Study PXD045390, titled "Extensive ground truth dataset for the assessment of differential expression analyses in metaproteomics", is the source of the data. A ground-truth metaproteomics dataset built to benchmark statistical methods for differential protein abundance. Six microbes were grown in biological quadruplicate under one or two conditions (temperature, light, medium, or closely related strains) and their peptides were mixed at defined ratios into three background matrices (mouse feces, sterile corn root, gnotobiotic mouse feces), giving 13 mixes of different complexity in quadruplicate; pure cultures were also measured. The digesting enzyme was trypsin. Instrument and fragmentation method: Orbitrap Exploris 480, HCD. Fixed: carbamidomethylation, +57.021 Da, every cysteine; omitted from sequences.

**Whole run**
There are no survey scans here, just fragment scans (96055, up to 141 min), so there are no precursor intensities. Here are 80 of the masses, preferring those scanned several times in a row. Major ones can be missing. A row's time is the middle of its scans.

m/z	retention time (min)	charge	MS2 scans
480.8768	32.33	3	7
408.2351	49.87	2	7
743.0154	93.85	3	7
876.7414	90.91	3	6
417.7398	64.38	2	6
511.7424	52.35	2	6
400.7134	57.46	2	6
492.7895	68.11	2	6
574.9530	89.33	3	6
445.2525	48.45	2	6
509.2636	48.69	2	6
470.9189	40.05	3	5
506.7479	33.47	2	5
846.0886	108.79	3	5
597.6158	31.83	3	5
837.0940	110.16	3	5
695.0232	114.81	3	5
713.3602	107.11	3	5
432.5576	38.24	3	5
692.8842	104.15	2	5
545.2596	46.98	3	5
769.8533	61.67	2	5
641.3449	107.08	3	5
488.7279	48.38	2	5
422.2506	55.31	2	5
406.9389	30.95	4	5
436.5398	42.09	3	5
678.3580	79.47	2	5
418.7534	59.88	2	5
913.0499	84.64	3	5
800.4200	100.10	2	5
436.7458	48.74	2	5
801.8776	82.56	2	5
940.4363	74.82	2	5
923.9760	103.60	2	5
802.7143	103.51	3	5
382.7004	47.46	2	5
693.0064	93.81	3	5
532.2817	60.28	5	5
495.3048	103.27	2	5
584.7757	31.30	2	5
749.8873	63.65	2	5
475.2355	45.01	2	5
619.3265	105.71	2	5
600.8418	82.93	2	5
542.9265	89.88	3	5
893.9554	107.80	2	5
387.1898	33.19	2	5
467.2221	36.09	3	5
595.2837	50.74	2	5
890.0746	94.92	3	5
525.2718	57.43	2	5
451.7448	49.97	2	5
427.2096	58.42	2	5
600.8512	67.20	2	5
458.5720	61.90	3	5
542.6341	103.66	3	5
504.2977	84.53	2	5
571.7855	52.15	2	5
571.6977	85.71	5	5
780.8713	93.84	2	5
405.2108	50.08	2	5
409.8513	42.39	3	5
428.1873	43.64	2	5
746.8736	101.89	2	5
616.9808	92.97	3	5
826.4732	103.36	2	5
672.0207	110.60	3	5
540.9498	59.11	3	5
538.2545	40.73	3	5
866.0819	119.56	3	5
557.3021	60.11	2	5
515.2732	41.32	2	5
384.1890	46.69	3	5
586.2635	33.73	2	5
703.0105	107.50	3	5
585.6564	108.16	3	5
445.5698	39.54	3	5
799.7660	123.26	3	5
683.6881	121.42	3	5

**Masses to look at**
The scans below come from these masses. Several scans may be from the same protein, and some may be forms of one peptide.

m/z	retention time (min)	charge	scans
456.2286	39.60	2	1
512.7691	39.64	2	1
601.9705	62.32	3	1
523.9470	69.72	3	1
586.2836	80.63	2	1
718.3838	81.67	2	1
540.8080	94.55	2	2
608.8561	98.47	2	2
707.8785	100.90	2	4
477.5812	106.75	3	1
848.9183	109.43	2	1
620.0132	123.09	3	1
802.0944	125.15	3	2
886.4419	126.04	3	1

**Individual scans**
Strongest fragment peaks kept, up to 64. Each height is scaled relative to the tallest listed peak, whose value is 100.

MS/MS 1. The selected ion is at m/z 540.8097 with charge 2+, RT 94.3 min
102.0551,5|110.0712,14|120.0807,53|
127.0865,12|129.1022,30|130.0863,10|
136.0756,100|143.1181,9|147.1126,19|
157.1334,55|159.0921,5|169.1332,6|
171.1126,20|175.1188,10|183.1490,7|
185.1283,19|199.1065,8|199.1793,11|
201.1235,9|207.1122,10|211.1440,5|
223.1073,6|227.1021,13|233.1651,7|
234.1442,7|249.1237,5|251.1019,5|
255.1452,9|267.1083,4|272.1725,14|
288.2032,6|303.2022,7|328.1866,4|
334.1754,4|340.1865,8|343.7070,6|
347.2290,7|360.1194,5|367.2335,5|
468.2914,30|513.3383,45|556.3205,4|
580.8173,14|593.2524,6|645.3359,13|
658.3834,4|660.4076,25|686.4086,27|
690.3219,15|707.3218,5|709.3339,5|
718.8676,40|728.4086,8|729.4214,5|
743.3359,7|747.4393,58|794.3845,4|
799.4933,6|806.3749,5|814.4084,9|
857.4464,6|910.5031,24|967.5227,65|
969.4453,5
Marked peaks: 147.1126 [y1 +K]; 303.2022 [y3 +GV]; 513.3383 [y5 +PL]; 660.4076 [y6 +F]; 747.4393 [y7 +S]; 910.5031 [y8 +Y]; 967.5227 [y9 +G]; 171.1126 [b2 +LG]; 334.1754 [b3 +Y]; 129.1022 [y1-H2O]; 130.0863 [y1-NH3]; 729.4214 [y7-H2O]; 143.1181 [a2]; 183.1490 [int(PL-CO)]; 211.1440 [int(PL)]; 223.1073 [int(YS-CO)]; 251.1019 [int(YS)]; 367.2335 [int(PLGV)]; 120.0807 [imm(F)]; 136.0756 [imm(Y)]
Plausible peptides:
1) LGYSFPLGVK (prob. 99%)

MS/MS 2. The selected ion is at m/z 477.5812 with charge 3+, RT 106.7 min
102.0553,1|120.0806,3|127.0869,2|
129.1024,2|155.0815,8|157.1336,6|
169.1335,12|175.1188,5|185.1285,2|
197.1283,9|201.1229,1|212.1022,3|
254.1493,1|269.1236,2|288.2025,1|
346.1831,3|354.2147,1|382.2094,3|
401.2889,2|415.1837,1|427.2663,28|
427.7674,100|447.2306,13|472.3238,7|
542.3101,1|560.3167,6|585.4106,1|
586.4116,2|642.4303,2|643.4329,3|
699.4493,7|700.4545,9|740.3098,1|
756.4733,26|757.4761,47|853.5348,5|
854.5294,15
Marked peaks: no ion series assigned
Plausible peptides: no peptide assigned

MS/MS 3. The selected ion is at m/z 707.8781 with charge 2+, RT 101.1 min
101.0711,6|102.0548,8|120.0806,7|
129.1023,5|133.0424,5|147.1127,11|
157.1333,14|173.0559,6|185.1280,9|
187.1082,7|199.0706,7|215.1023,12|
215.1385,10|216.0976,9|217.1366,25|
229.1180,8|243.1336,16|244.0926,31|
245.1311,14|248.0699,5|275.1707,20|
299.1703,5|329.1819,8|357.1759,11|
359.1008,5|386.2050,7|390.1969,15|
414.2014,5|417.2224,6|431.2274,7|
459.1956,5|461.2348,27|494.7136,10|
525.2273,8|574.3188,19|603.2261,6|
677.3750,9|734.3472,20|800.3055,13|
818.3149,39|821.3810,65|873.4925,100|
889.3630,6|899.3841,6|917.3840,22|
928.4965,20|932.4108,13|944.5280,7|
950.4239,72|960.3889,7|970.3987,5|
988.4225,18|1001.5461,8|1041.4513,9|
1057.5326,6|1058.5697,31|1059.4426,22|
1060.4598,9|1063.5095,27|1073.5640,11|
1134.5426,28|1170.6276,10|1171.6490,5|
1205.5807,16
Marked peaks: 873.4925 [y8]; 944.5280 [y9 +A]; 1073.5640 [y10 +E]; 229.1180 [b2 +DL]; 101.0711 [imm(Q)]; 102.0548 [imm(E)]
Plausible peptides:
1) DLIEASQAEGLIR (prob. 50%)
2) NGALGQPVFINAGR as its M+1 isotope (prob. 15%)
More than one sequence is compatible with the scan.
Probable co-eluting peptide: VDGDSESQVAAIESCIADGAK (3+), giving 147.1127 [y1]; 215.1023 [b2]; 275.1707 [y3]; 390.1969 [y4]; 461.2348 [y5]; 574.3188 [y6]; 603.2261 [b6]; 734.3472 [y7]; 818.3149 [b8]; 821.3810 [y8]; 917.3840 [b9]; 950.4239 [y9]; 988.4225 [b10]; 1063.5095 [y10]; 1134.5426 [y11]; 1205.5807 [y12]

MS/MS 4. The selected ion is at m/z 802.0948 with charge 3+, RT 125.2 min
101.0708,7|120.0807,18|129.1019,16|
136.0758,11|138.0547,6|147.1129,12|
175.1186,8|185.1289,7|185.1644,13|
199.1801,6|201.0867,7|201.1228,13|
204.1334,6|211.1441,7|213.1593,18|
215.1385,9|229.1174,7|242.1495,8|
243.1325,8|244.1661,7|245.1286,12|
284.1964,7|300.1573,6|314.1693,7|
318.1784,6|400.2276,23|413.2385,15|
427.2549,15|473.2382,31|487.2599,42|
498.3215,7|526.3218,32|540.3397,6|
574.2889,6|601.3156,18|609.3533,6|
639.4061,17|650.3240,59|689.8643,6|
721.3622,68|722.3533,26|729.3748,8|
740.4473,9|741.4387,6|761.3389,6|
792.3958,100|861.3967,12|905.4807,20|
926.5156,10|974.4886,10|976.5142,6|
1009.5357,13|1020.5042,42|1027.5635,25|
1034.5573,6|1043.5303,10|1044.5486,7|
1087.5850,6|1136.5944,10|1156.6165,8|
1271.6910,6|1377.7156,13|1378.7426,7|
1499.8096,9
Marked peaks: 175.1186 [y1 +R]; 400.2276 [y3 +PQ]; 487.2599 [y4 +S]; 650.3240 [y5 +Y]; 721.3622 [y6 +A]; 792.3958 [y7 +A]; 905.4807 [y8 +I]; 1020.5042 [y9 +D]; 1377.7156 [y12 +PFI]; 213.1593 [b2 +VL]; 284.1964 [b3 +A]; 413.2385 [b4 +E]; 526.3218 [b5 +L]; 639.4061 [b6 +I]; 740.4473 [b7 +T]; 926.5156 [b9 +GE]; 1027.5635 [b10 +T]; 1271.6910 [b12 +PF]; 1499.8096 [b14 +ID]; 185.1644 [a2]; 185.1289 [int(LA)]; 201.0867 [int(AE)]; 201.1228 [int(ID-CO)]; 215.1385 [int(IT)]; 229.1174 [int(ID)]; 243.1325 [int(EL)]; 245.1286 [int(PF)]; 300.1573 [int(DIA)]; 314.1693 [int(LAE)]; 427.2549 [int(LAEL)]; 473.2382 [int(PFID)]; 101.0708 [imm(Q)]; 120.0807 [imm(F)]; 136.0758 [imm(Y)]
Plausible peptides:
1) VLAELITGETPFIDIAAYSPQR (prob. 99%)

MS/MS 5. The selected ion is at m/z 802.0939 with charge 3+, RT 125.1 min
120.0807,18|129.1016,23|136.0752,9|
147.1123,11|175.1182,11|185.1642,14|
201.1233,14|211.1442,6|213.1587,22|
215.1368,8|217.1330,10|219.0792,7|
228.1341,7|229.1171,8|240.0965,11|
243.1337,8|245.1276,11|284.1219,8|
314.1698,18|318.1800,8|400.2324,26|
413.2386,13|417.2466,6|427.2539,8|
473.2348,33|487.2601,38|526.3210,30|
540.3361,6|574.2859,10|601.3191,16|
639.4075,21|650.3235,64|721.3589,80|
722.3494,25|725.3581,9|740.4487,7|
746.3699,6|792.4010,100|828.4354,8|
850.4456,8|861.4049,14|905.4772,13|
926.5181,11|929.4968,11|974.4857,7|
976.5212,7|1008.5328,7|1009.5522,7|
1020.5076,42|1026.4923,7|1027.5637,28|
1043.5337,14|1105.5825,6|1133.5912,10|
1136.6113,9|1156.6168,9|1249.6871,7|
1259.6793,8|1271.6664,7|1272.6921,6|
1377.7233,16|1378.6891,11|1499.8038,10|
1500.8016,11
The same precursor as scan 4 and at about the same time. Recurring here: scan 4's y3, y4, y5, y6, y7, y8, y9 and y12.
Marked peaks: 175.1182 [y1 +R]; 400.2324 [y3 +PQ]; 487.2601 [y4 +S]; 650.3235 [y5 +Y]; 721.3589 [y6 +A]; 792.4010 [y7 +A]; 905.4772 [y8 +I]; 1020.5076 [y9 +D]; 1133.5912 [y10 +I]; 1377.7233 [y12 +PF]; 213.1587 [b2 +VL]; 413.2386 [b4 +AE]; 526.3210 [b5 +L]; 639.4075 [b6 +I]; 740.4487 [b7 +T]; 926.5181 [b9 +GE]; 1027.5637 [b10 +T]; 1499.8038 [b14]; 1009.5522 [b10-H2O]; 185.1642 [a2]; 201.1233 [int(ID-CO)]; 215.1368 [int(IT)]; 217.1330 [int(PF-CO)]; 229.1171 [int(ID)]; 243.1337 [int(EL)]; 245.1276 [int(PF)]; 314.1698 [int(LAE)]; 427.2539 [int(LAEL)]; 473.2348 [int(PFID)]; 120.0807 [imm(F)]; 136.0752 [imm(Y)]; 1500.8016 [b14 13C]
Plausible peptides:
1) VLAELITGETPFIDIAAYSPQR (prob. 99%)

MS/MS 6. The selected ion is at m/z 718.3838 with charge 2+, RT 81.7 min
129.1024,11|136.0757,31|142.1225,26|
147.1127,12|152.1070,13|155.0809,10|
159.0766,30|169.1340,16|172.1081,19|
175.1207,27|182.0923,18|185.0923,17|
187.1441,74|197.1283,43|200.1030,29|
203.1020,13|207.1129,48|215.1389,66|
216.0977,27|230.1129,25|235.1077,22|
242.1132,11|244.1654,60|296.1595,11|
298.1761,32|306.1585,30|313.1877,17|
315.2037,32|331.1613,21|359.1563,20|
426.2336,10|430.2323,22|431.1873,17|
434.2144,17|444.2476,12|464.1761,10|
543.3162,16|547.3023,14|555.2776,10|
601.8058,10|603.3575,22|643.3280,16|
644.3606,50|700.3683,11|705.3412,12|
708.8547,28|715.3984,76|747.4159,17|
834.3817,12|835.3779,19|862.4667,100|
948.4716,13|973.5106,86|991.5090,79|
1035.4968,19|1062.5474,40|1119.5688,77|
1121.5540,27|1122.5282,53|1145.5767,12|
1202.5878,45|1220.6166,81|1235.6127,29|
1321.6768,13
Marked peaks: 147.1127 [y1 +K]; 244.1654 [y2 +P]; 315.2037 [y3 +A]; 430.2323 [y4 +D]; 543.3162 [y5 +L]; 644.3606 [y6 +T]; 715.3984 [y7 +A]; 862.4667 [y8 +F]; 991.5090 [y9 +E]; 1062.5474 [y10 +A]; 1119.5688 [y11 +G]; 1220.6166 [y12 +T]; 1321.6768 [y13 +T]; 215.1389 [b2 +LT]; 444.2476 [b5 +TGA]; 129.1024 [y1-H2O]; 601.8058 [y12-H2O^2+]; 197.1283 [b2-H2O]; 298.1761 [b3-H2O]; 426.2336 [b5-H2O]; 555.2776 [b6-H2O]; 187.1441 [a2]; 159.0766 [int(TG)]; 185.0923 [int(TT-H2O)]; 203.1020 [int(TT)]; 230.1129 [int(TGA)]; 331.1613 [int(TTGA)]; 359.1563 [int(TGAE)]
Plausible peptides:
1) LTTGAEFATLDAPK as its M+1 isotope (prob. 99%)

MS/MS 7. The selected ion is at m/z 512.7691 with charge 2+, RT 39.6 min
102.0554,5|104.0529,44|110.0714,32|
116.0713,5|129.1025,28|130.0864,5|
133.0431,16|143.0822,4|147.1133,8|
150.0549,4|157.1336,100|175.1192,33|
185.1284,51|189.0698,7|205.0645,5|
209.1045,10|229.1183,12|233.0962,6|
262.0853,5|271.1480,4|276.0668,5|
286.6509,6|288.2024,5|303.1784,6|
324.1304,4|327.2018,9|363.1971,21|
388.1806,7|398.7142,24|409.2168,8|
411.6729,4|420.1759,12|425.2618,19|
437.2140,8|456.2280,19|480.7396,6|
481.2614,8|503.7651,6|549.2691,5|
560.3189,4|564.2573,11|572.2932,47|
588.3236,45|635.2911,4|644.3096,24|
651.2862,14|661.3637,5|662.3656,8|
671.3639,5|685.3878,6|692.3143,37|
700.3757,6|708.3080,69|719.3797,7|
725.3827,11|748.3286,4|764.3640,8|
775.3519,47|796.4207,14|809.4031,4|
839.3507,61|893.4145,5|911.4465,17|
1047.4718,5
Marked peaks: 175.1192 [y1 +R]; 288.2024 [y2 +L]; 425.2618 [y3 +H]; 588.3236 [y4 +Y]; 725.3827 [y5 +H]; 363.1971 [y5^2+]; 796.4207 [y6 +A]; 398.7142 [y6^2+]; 911.4465 [y7 +D]; 456.2280 [y7^2+]; 229.1183 [b2 +ID]; 437.2140 [b4 +AH]; 409.2168 [a4]; 503.7651 [parent-H2O^2+]; 324.1304 [int(DAH)]; 110.0714 [imm(H)]
Plausible peptides:
1) IDAHYHLR (prob. 99%)

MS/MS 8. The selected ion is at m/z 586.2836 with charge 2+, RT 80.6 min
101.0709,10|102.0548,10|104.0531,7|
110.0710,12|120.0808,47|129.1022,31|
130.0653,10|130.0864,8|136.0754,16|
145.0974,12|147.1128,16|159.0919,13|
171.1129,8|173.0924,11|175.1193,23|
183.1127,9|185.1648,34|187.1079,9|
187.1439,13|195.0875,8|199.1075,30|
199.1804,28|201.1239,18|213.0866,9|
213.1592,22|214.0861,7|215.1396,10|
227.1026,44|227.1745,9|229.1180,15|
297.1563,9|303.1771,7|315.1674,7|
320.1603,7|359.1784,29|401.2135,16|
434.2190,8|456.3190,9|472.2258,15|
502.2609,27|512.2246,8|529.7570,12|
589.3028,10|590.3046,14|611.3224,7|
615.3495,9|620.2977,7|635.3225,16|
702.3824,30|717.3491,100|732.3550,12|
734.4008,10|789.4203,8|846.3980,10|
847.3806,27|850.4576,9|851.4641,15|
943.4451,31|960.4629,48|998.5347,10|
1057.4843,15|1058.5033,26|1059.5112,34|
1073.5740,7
Marked peaks: 175.1193 [y1 +R]; 303.1771 [y3 +GA]; 434.2190 [y4 +M]; 620.2977 [y5 +W]; 717.3491 [y6 +P]; 359.1784 [y6^2+]; 846.3980 [y7 +E]; 943.4451 [y8 +P]; 472.2258 [y8^2+]; 229.1180 [b2 +LD]; 201.1239 [a2]; 102.0548 [imm(E)]; 104.0531 [imm(M)]; 159.0919 [imm(W)]
Plausible peptides:
1) LDPEPWMGAR (prob. 99%)

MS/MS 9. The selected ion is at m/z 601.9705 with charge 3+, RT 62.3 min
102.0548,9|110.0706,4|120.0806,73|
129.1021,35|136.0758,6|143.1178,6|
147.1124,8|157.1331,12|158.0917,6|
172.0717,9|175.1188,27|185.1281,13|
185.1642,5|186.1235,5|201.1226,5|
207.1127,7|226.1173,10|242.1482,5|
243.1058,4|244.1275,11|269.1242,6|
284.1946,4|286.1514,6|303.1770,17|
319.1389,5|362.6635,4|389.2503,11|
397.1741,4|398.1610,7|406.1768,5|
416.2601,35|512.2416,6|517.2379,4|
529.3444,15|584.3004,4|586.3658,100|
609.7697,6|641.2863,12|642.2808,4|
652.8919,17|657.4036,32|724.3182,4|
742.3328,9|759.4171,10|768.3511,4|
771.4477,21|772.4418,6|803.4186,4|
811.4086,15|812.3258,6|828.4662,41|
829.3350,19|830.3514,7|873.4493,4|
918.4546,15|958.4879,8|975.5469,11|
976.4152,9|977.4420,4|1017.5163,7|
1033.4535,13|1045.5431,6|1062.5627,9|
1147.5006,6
Marked peaks: 175.1188 [y1 +R]; 303.1770 [y2 +Q]; 416.2601 [y3 +I]; 529.3444 [y4 +L]; 586.3658 [y5 +G]; 657.4036 [y6 +A]; 771.4477 [y7 +N]; 828.4662 [y8 +G]; 975.5469 [y9 +F]; 1062.5627 [y10 +S]; 244.1275 [b2 +KD]; 512.2416 [b5 +PGN]; 641.2863 [b6 +E]; 742.3328 [b7 +T]; 1033.4535 [b10 +SFG]; 517.2379 [b10^2+]; 1147.5006 [b11 +N]; 609.7697 [b12^2+ +A]; 158.0917 [y1-NH3]; 286.1514 [y2-NH3]; 1045.5431 [y10-NH3]; 226.1173 [b2-H2O]; 724.3182 [b7-H2O]; 362.6635 [b7-H2O^2+]; 406.1768 [b8-H2O^2+]; 172.0717 [int(GN)]; 242.1482 [int(IQ)]; 243.1058 [int(GNA)]; 269.1242 [int(PGN)]; 284.1946 [int(GLI)]; 319.1389 [int(FGN)]; 102.0548 [imm(E)]; 120.0806 [imm(F)]
Plausible peptides:
1) KDPGNETSFGNAGLIQR (prob. 99%)

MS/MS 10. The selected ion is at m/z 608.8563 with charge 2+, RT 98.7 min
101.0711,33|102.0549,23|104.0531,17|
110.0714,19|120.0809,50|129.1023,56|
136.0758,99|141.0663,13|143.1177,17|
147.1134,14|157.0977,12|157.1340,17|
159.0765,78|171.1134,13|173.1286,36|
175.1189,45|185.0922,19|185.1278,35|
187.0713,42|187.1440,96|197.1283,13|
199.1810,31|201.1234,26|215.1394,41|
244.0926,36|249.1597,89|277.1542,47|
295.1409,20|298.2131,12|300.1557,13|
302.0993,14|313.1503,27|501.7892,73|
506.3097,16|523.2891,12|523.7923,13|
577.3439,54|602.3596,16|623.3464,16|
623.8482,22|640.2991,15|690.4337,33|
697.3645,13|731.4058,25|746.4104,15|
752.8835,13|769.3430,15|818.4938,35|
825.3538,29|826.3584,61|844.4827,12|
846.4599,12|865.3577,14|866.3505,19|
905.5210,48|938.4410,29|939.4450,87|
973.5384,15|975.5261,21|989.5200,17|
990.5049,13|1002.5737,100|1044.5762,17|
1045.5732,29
Marked peaks: 175.1189 [y1 +R]; 506.3097 [y4 +FLA]; 577.3439 [y5 +A]; 690.4337 [y6 +I]; 818.4938 [y7 +Q]; 905.5210 [y8 +S]; 1002.5737 [y9 +P]; 501.7892 [y9^2+]; 215.1394 [b2 +TL]; 197.1283 [b2-H2O]; 623.3464 [b6-NH3]; 187.1440 [a2]; 295.1409 [int(PSQ-H2O)]; 313.1503 [int(PSQ)]; 101.0711 [imm(Q)]; 120.0809 [imm(F)]
Plausible peptides:
1) TLPSQIAFLAR (prob. 50%)
2) TLPSQLAFLAR (prob. 50%)
Mass alone cannot separate the I and L versions.
Probable co-eluting peptide: DADQM[Oxidation]SIAEIEKELGR (3+), giving 187.0713 [b2]; 302.0993 [b3]; 602.3596 [y5]; 731.4058 [y6]; 973.5384 [y8]; 1044.5762 [y9]

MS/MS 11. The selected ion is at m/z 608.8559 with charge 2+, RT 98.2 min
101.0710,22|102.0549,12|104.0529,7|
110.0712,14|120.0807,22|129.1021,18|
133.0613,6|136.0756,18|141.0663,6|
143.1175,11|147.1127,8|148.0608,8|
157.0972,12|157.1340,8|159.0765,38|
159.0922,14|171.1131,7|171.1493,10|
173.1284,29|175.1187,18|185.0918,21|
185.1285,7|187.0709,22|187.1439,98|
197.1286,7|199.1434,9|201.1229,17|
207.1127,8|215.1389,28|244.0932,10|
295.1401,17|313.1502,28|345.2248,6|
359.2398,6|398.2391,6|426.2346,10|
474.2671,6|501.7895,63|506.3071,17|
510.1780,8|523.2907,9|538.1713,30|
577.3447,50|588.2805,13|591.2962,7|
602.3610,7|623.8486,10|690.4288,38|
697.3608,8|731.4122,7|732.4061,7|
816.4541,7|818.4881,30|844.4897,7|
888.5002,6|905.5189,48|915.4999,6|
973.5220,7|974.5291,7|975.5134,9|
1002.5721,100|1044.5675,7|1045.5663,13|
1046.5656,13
Marked peaks: 175.1187 [y1 +R]; 359.2398 [y3 +LA]; 506.3071 [y4 +F]; 577.3447 [y5 +A]; 690.4288 [y6 +I]; 818.4881 [y7 +Q]; 905.5189 [y8 +S]; 1002.5721 [y9 +P]; 501.7895 [y9^2+]; 215.1389 [b2 +TL]; 888.5002 [y8-NH3]; 197.1286 [b2-H2O]; 187.1439 [a2]; 157.0972 [int(PS-CO)]; 157.1340 [int(IA-CO)]; 185.0918 [int(PS)]; 185.1285 [int(IA)]; 295.1401 [int(PSQ-H2O)]; 313.1502 [int(PSQ)]; 426.2346 [int(LPSQ)]; 101.0710 [imm(Q)]; 120.0807 [imm(F)]
Plausible peptides:
1) TLPSQIAFLAR (prob. 50%)
2) TLPSQLAFLAR (prob. 50%)
Mass alone cannot separate the I and L versions.
Probable co-eluting peptide: DADQM[Oxidation]SIAEIEKELGR (3+), giving 187.0709 [b2]; 345.2248 [y3]; 474.2671 [y4]; 602.3610 [y5]; 844.4897 [y7]; 1044.5675 [y9]

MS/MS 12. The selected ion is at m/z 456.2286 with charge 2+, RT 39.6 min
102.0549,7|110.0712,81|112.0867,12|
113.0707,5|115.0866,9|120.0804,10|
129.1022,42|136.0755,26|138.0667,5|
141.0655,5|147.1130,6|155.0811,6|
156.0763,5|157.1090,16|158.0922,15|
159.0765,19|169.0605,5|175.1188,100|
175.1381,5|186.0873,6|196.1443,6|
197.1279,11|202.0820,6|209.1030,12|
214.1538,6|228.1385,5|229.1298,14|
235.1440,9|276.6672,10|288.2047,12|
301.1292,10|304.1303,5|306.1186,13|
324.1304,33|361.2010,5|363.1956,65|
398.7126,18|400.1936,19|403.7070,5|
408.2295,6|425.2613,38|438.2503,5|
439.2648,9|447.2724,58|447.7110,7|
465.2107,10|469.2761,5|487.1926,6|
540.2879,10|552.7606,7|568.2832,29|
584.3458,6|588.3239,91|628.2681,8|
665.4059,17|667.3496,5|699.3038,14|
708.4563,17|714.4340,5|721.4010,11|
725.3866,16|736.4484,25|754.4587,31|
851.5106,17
Relative to scan 7, the neutral mass is about 113.08 Da lighter. Shared peaks include scan 7's y1, y2, y3, y4, y5, y5^2+ and y6^2+. Moved by the same mass: scan 7's b4 to 324.1304 (b3 here).
Marked peaks: 175.1188 [y1 +R]; 288.2047 [y2 +L]; 425.2613 [y3 +H]; 588.3239 [y4 +Y]; 725.3866 [y5 +H]; 363.1956 [y5^2+]; 398.7126 [y6^2+ +A]; 324.1304 [b3 +DAH]; 487.1926 [b4 +Y]; 157.1090 [y1-H2O]; 158.0922 [y1-NH3]; 169.0605 [b2-H2O]; 306.1186 [b3-H2O]; 159.0765 [a2]; 447.7110 [parent-NH3^2+]; 209.1030 [int(AH)]; 301.1292 [int(HY)]; 110.0712 [imm(H)]; 112.0867 [imm(R-NH3)]; 136.0755 [imm(Y)]
Plausible peptides:
1) DAHYHLR (prob. 99%)

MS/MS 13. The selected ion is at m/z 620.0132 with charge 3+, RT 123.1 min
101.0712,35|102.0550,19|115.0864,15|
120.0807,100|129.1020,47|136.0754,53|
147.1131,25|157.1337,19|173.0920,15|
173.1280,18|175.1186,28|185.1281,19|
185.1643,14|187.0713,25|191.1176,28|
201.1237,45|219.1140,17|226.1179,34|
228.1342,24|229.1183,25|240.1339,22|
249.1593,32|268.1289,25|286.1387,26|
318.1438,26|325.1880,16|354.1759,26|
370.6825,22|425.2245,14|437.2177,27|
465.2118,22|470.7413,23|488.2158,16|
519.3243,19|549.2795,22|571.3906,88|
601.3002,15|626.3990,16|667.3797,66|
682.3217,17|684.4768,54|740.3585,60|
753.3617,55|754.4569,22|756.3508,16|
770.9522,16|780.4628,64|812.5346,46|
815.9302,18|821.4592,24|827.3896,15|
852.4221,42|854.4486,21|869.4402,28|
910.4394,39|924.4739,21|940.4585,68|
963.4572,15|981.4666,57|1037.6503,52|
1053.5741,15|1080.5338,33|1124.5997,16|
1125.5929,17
Marked peaks: 175.1186 [y1 +R]; 571.3906 [y5]; 684.4768 [y6 +L]; 812.5346 [y7 +Q]; 1037.6503 [y9 +PQ]; 519.3243 [y9^2+]; 187.0713 [b2 +EG]; 286.1387 [b3 +V]; 268.1289 [b3-H2O]; 102.0550 [a1]; 228.1342 [int(GVA)]; 318.1438 [int(PYG)]; 325.1880 [int(GVAP)]; 354.1759 [int(PQQ)]; 465.2118 [int(PYGF)]; 101.0712 [imm(Q)]; 120.0807 [imm(F)]; 136.0754 [imm(Y)]
Plausible peptides:
1) EGVAPYGFPQQLGLLLR (prob. 90%)
Probable co-eluting peptide: GLKPGDVIVEVAQEFMK (3+), giving 147.1131 [y1]; 425.2245 [y3]; 667.3797 [b7]; 682.3217 [y5]; 753.3617 [y6]; 780.4628 [b8]; 852.4221 [y7]; 981.4666 [y8]; 1080.5338 [y9]

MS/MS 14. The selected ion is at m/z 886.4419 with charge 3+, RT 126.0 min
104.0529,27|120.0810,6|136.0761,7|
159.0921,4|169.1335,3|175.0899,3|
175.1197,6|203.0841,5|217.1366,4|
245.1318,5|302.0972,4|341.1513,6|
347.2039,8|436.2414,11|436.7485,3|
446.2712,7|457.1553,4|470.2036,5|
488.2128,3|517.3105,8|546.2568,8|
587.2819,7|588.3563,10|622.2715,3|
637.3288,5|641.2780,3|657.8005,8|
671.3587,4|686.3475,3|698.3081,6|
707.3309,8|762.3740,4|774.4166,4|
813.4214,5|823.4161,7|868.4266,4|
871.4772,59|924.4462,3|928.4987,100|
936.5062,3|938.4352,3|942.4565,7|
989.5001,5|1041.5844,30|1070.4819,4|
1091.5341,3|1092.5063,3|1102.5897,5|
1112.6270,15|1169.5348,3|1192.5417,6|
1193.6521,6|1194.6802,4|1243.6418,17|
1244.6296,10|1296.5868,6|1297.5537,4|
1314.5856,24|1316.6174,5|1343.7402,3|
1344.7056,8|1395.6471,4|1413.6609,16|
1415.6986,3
Marked peaks: 175.1197 [y1 +R]; 347.2039 [y3 +AT]; 446.2712 [y4 +V]; 517.3105 [y5 +A]; 588.3563 [y6 +A]; 774.4166 [y7 +W]; 871.4772 [y8 +P]; 436.2414 [y8^2+]; 928.4987 [y9 +G]; 1041.5844 [y10 +L]; 1112.6270 [y11 +A]; 1243.6418 [y12 +M]; 245.1318 [b2 +IM]; 546.2568 [b5 +TAE]; 813.4214 [b8 +GPL]; 942.4565 [b9 +E]; 1314.5856 [b13]; 1413.6609 [b14 +V]; 924.4462 [b9-H2O]; 1296.5868 [b13-H2O]; 1395.6471 [b14-H2O]; 217.1366 [a2]; 175.0899 [int(MA-CO)]; 203.0841 [int(MA)]; 302.0972 [int(ADD)]; 641.2780 [int(PLEADD)]; 104.0529 [imm(M)]; 159.0921 [imm(W)]
Plausible peptides:
1) IMTAEGPLEADDAVMALGPWAAVATR as its M+1 isotope (prob. 50%)
2) IMTAEGPIEADDAVMALGPWAAVATR as its M+1 isotope (prob. 50%)
Mass alone cannot separate the I and L versions.

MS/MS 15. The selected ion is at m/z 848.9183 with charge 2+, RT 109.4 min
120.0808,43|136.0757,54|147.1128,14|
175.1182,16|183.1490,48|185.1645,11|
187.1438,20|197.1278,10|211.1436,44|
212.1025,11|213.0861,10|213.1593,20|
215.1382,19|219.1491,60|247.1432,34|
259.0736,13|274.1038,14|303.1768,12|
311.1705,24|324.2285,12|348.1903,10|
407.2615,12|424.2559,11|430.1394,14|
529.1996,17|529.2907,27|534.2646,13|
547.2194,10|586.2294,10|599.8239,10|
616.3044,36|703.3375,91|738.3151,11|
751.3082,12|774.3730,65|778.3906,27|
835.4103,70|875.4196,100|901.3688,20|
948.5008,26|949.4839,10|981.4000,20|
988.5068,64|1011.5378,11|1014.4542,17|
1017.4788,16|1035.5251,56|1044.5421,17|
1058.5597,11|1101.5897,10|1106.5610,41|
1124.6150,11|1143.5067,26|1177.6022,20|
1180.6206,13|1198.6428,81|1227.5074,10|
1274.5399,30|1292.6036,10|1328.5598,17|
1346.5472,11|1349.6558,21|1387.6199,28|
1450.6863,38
Marked peaks: 147.1128 [y1 +K]; 534.2646 [y5]; 778.3906 [y7 +PF]; 835.4103 [y8 +G]; 948.5008 [y9 +L]; 1035.5251 [y10 +S]; 1106.5610 [y11 +A]; 1177.6022 [y12 +A]; 1292.6036 [y13 +D]; 1349.6558 [y14 +G]; 1450.6863 [y15 +T]; 247.1432 [b2 +FV]; 348.1903 [b3 +T]; 219.1491 [a2]; 274.1038 [int(TGD)]; 120.0808 [imm(F)]
Plausible peptides:
1) FVTGDAASLGPFGSGWK (prob. 99%)
Probable co-eluting peptide: EM[Oxidation]GNVGFTEYTTPILTASSPEGAR (3+), giving 175.1182 [y1]; 303.1768 [y3]; 547.2194 [b5]; 616.3044 [y6]; 703.3375 [y7]; 751.3082 [b7]; 774.3730 [y8]; 875.4196 [y9]; 981.4000 [b9]; 988.5068 [y10]; 1101.5897 [y11]; 1198.6428 [y12]; 1346.5472 [b12]

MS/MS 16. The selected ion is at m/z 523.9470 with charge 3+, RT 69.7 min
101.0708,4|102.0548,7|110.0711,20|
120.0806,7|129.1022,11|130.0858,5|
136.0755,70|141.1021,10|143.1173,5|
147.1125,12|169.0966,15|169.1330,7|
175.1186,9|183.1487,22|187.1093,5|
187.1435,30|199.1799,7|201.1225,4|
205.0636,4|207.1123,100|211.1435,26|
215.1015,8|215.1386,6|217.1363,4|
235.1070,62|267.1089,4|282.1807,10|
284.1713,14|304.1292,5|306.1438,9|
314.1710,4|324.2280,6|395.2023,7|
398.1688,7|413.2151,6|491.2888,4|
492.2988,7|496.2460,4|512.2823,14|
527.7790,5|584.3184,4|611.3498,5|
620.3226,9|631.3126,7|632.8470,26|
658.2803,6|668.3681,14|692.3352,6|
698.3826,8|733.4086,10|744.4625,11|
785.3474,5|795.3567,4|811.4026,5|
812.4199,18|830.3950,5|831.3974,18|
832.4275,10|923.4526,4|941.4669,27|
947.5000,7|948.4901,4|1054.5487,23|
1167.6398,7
Marked peaks: 147.1125 [y1 +K]; 284.1713 [y2 +H]; 413.2151 [y3 +E]; 207.1123 [y3^2+]; 512.2823 [y4 +V]; 611.3498 [y5 +V]; 698.3826 [y6 +S]; 812.4199 [y7 +N]; 941.4669 [y8 +E]; 1054.5487 [y9 +I]; 527.7790 [y9^2+]; 1167.6398 [y10 +L]; 584.3184 [y10^2+]; 632.8470 [y11^2+ +P]; 668.3681 [y12^2+ +A]; 235.1070 [b2 +AY]; 306.1438 [b3 +A]; 129.1022 [y1-H2O]; 130.0858 [y1-NH3]; 395.2023 [y3-H2O]; 923.4526 [y8-H2O]; 141.1021 [int(AP-CO)]; 169.0966 [int(AP)]; 183.1487 [int(PL-CO)]; 187.1093 [int(SV)]; 211.1435 [int(PL)]; 267.1089 [int(EH)]; 282.1807 [int(APL)]; 324.2280 [int(PLI)]; 102.0548 [imm(E)]; 110.0711 [imm(H)]; 136.0755 [imm(Y)]
Plausible peptides:
1) AYAPLIENSVVEHK (prob. 99%)
Probable co-eluting peptide: VDVLEGSLSK (2+), giving 215.1015 [b2]; 314.1710 [b3]; 620.3226 [y6]; 733.4086 [y7]; 947.5000 [y9]

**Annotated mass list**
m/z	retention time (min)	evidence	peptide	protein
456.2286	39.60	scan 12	DAHYHLR	D-amino acid dehydrogenase small subunit (Q1ML75)
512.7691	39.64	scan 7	IDAHYHLR	D-amino acid dehydrogenase small subunit (Q1ML75)
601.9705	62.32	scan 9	KDPGNETSFGNAGLIQR	D-amino acid dehydrogenase small subunit (Q1ML75)
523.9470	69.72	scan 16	AYAPLIENSVVEHK	D-amino acid dehydrogenase small subunit (Q1ML75)
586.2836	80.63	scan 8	LDPEPWMGAR	D-amino acid dehydrogenase small subunit (Q1ML75)
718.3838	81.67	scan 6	LTTGAEFATLDAPK as its M+1 isotope	D-amino acid dehydrogenase small subunit (Q1ML75)
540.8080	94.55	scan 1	LGYSFPLGVK	D-amino acid dehydrogenase small subunit (Q1ML75)
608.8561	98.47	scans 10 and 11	TLPSQIAFLAR (I or L uncertain)	D-amino acid dehydrogenase small subunit (Q1ML75)
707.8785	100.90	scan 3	DLIEASQAEGLIR (uncertain)	D-amino acid dehydrogenase small subunit (Q1ML75), if the peptide is right
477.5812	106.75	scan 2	unassigned	-
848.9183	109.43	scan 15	FVTGDAASLGPFGSGWK	D-amino acid dehydrogenase small subunit (Q1ML75)
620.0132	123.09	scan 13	EGVAPYGFPQQLGLLLR	D-amino acid dehydrogenase small subunit (Q1ML75)
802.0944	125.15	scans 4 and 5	VLAELITGETPFIDIAAYSPQR	D-amino acid dehydrogenase small subunit (Q1ML75)
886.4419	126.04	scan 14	IMTAEGPLEADDAVMALGPWAAVATR as its M+1 isotope (I or L uncertain)	D-amino acid dehydrogenase small subunit (Q1ML75)

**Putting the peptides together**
- Scans 1, 4, 5, 6, 7, 8, 9, 10, 11, 12, 13, 14, 15 and 16: 12 peptides of D-amino acid dehydrogenase small subunit (RL0784, Q1ML75, Rhizobium johnstonii). These scans cover residues 34-67, 74-92, 108-121, 218-260, 262-271, 308-321, 343-352 and 391-412 of its 415 residues. Scan 3 may belong here too.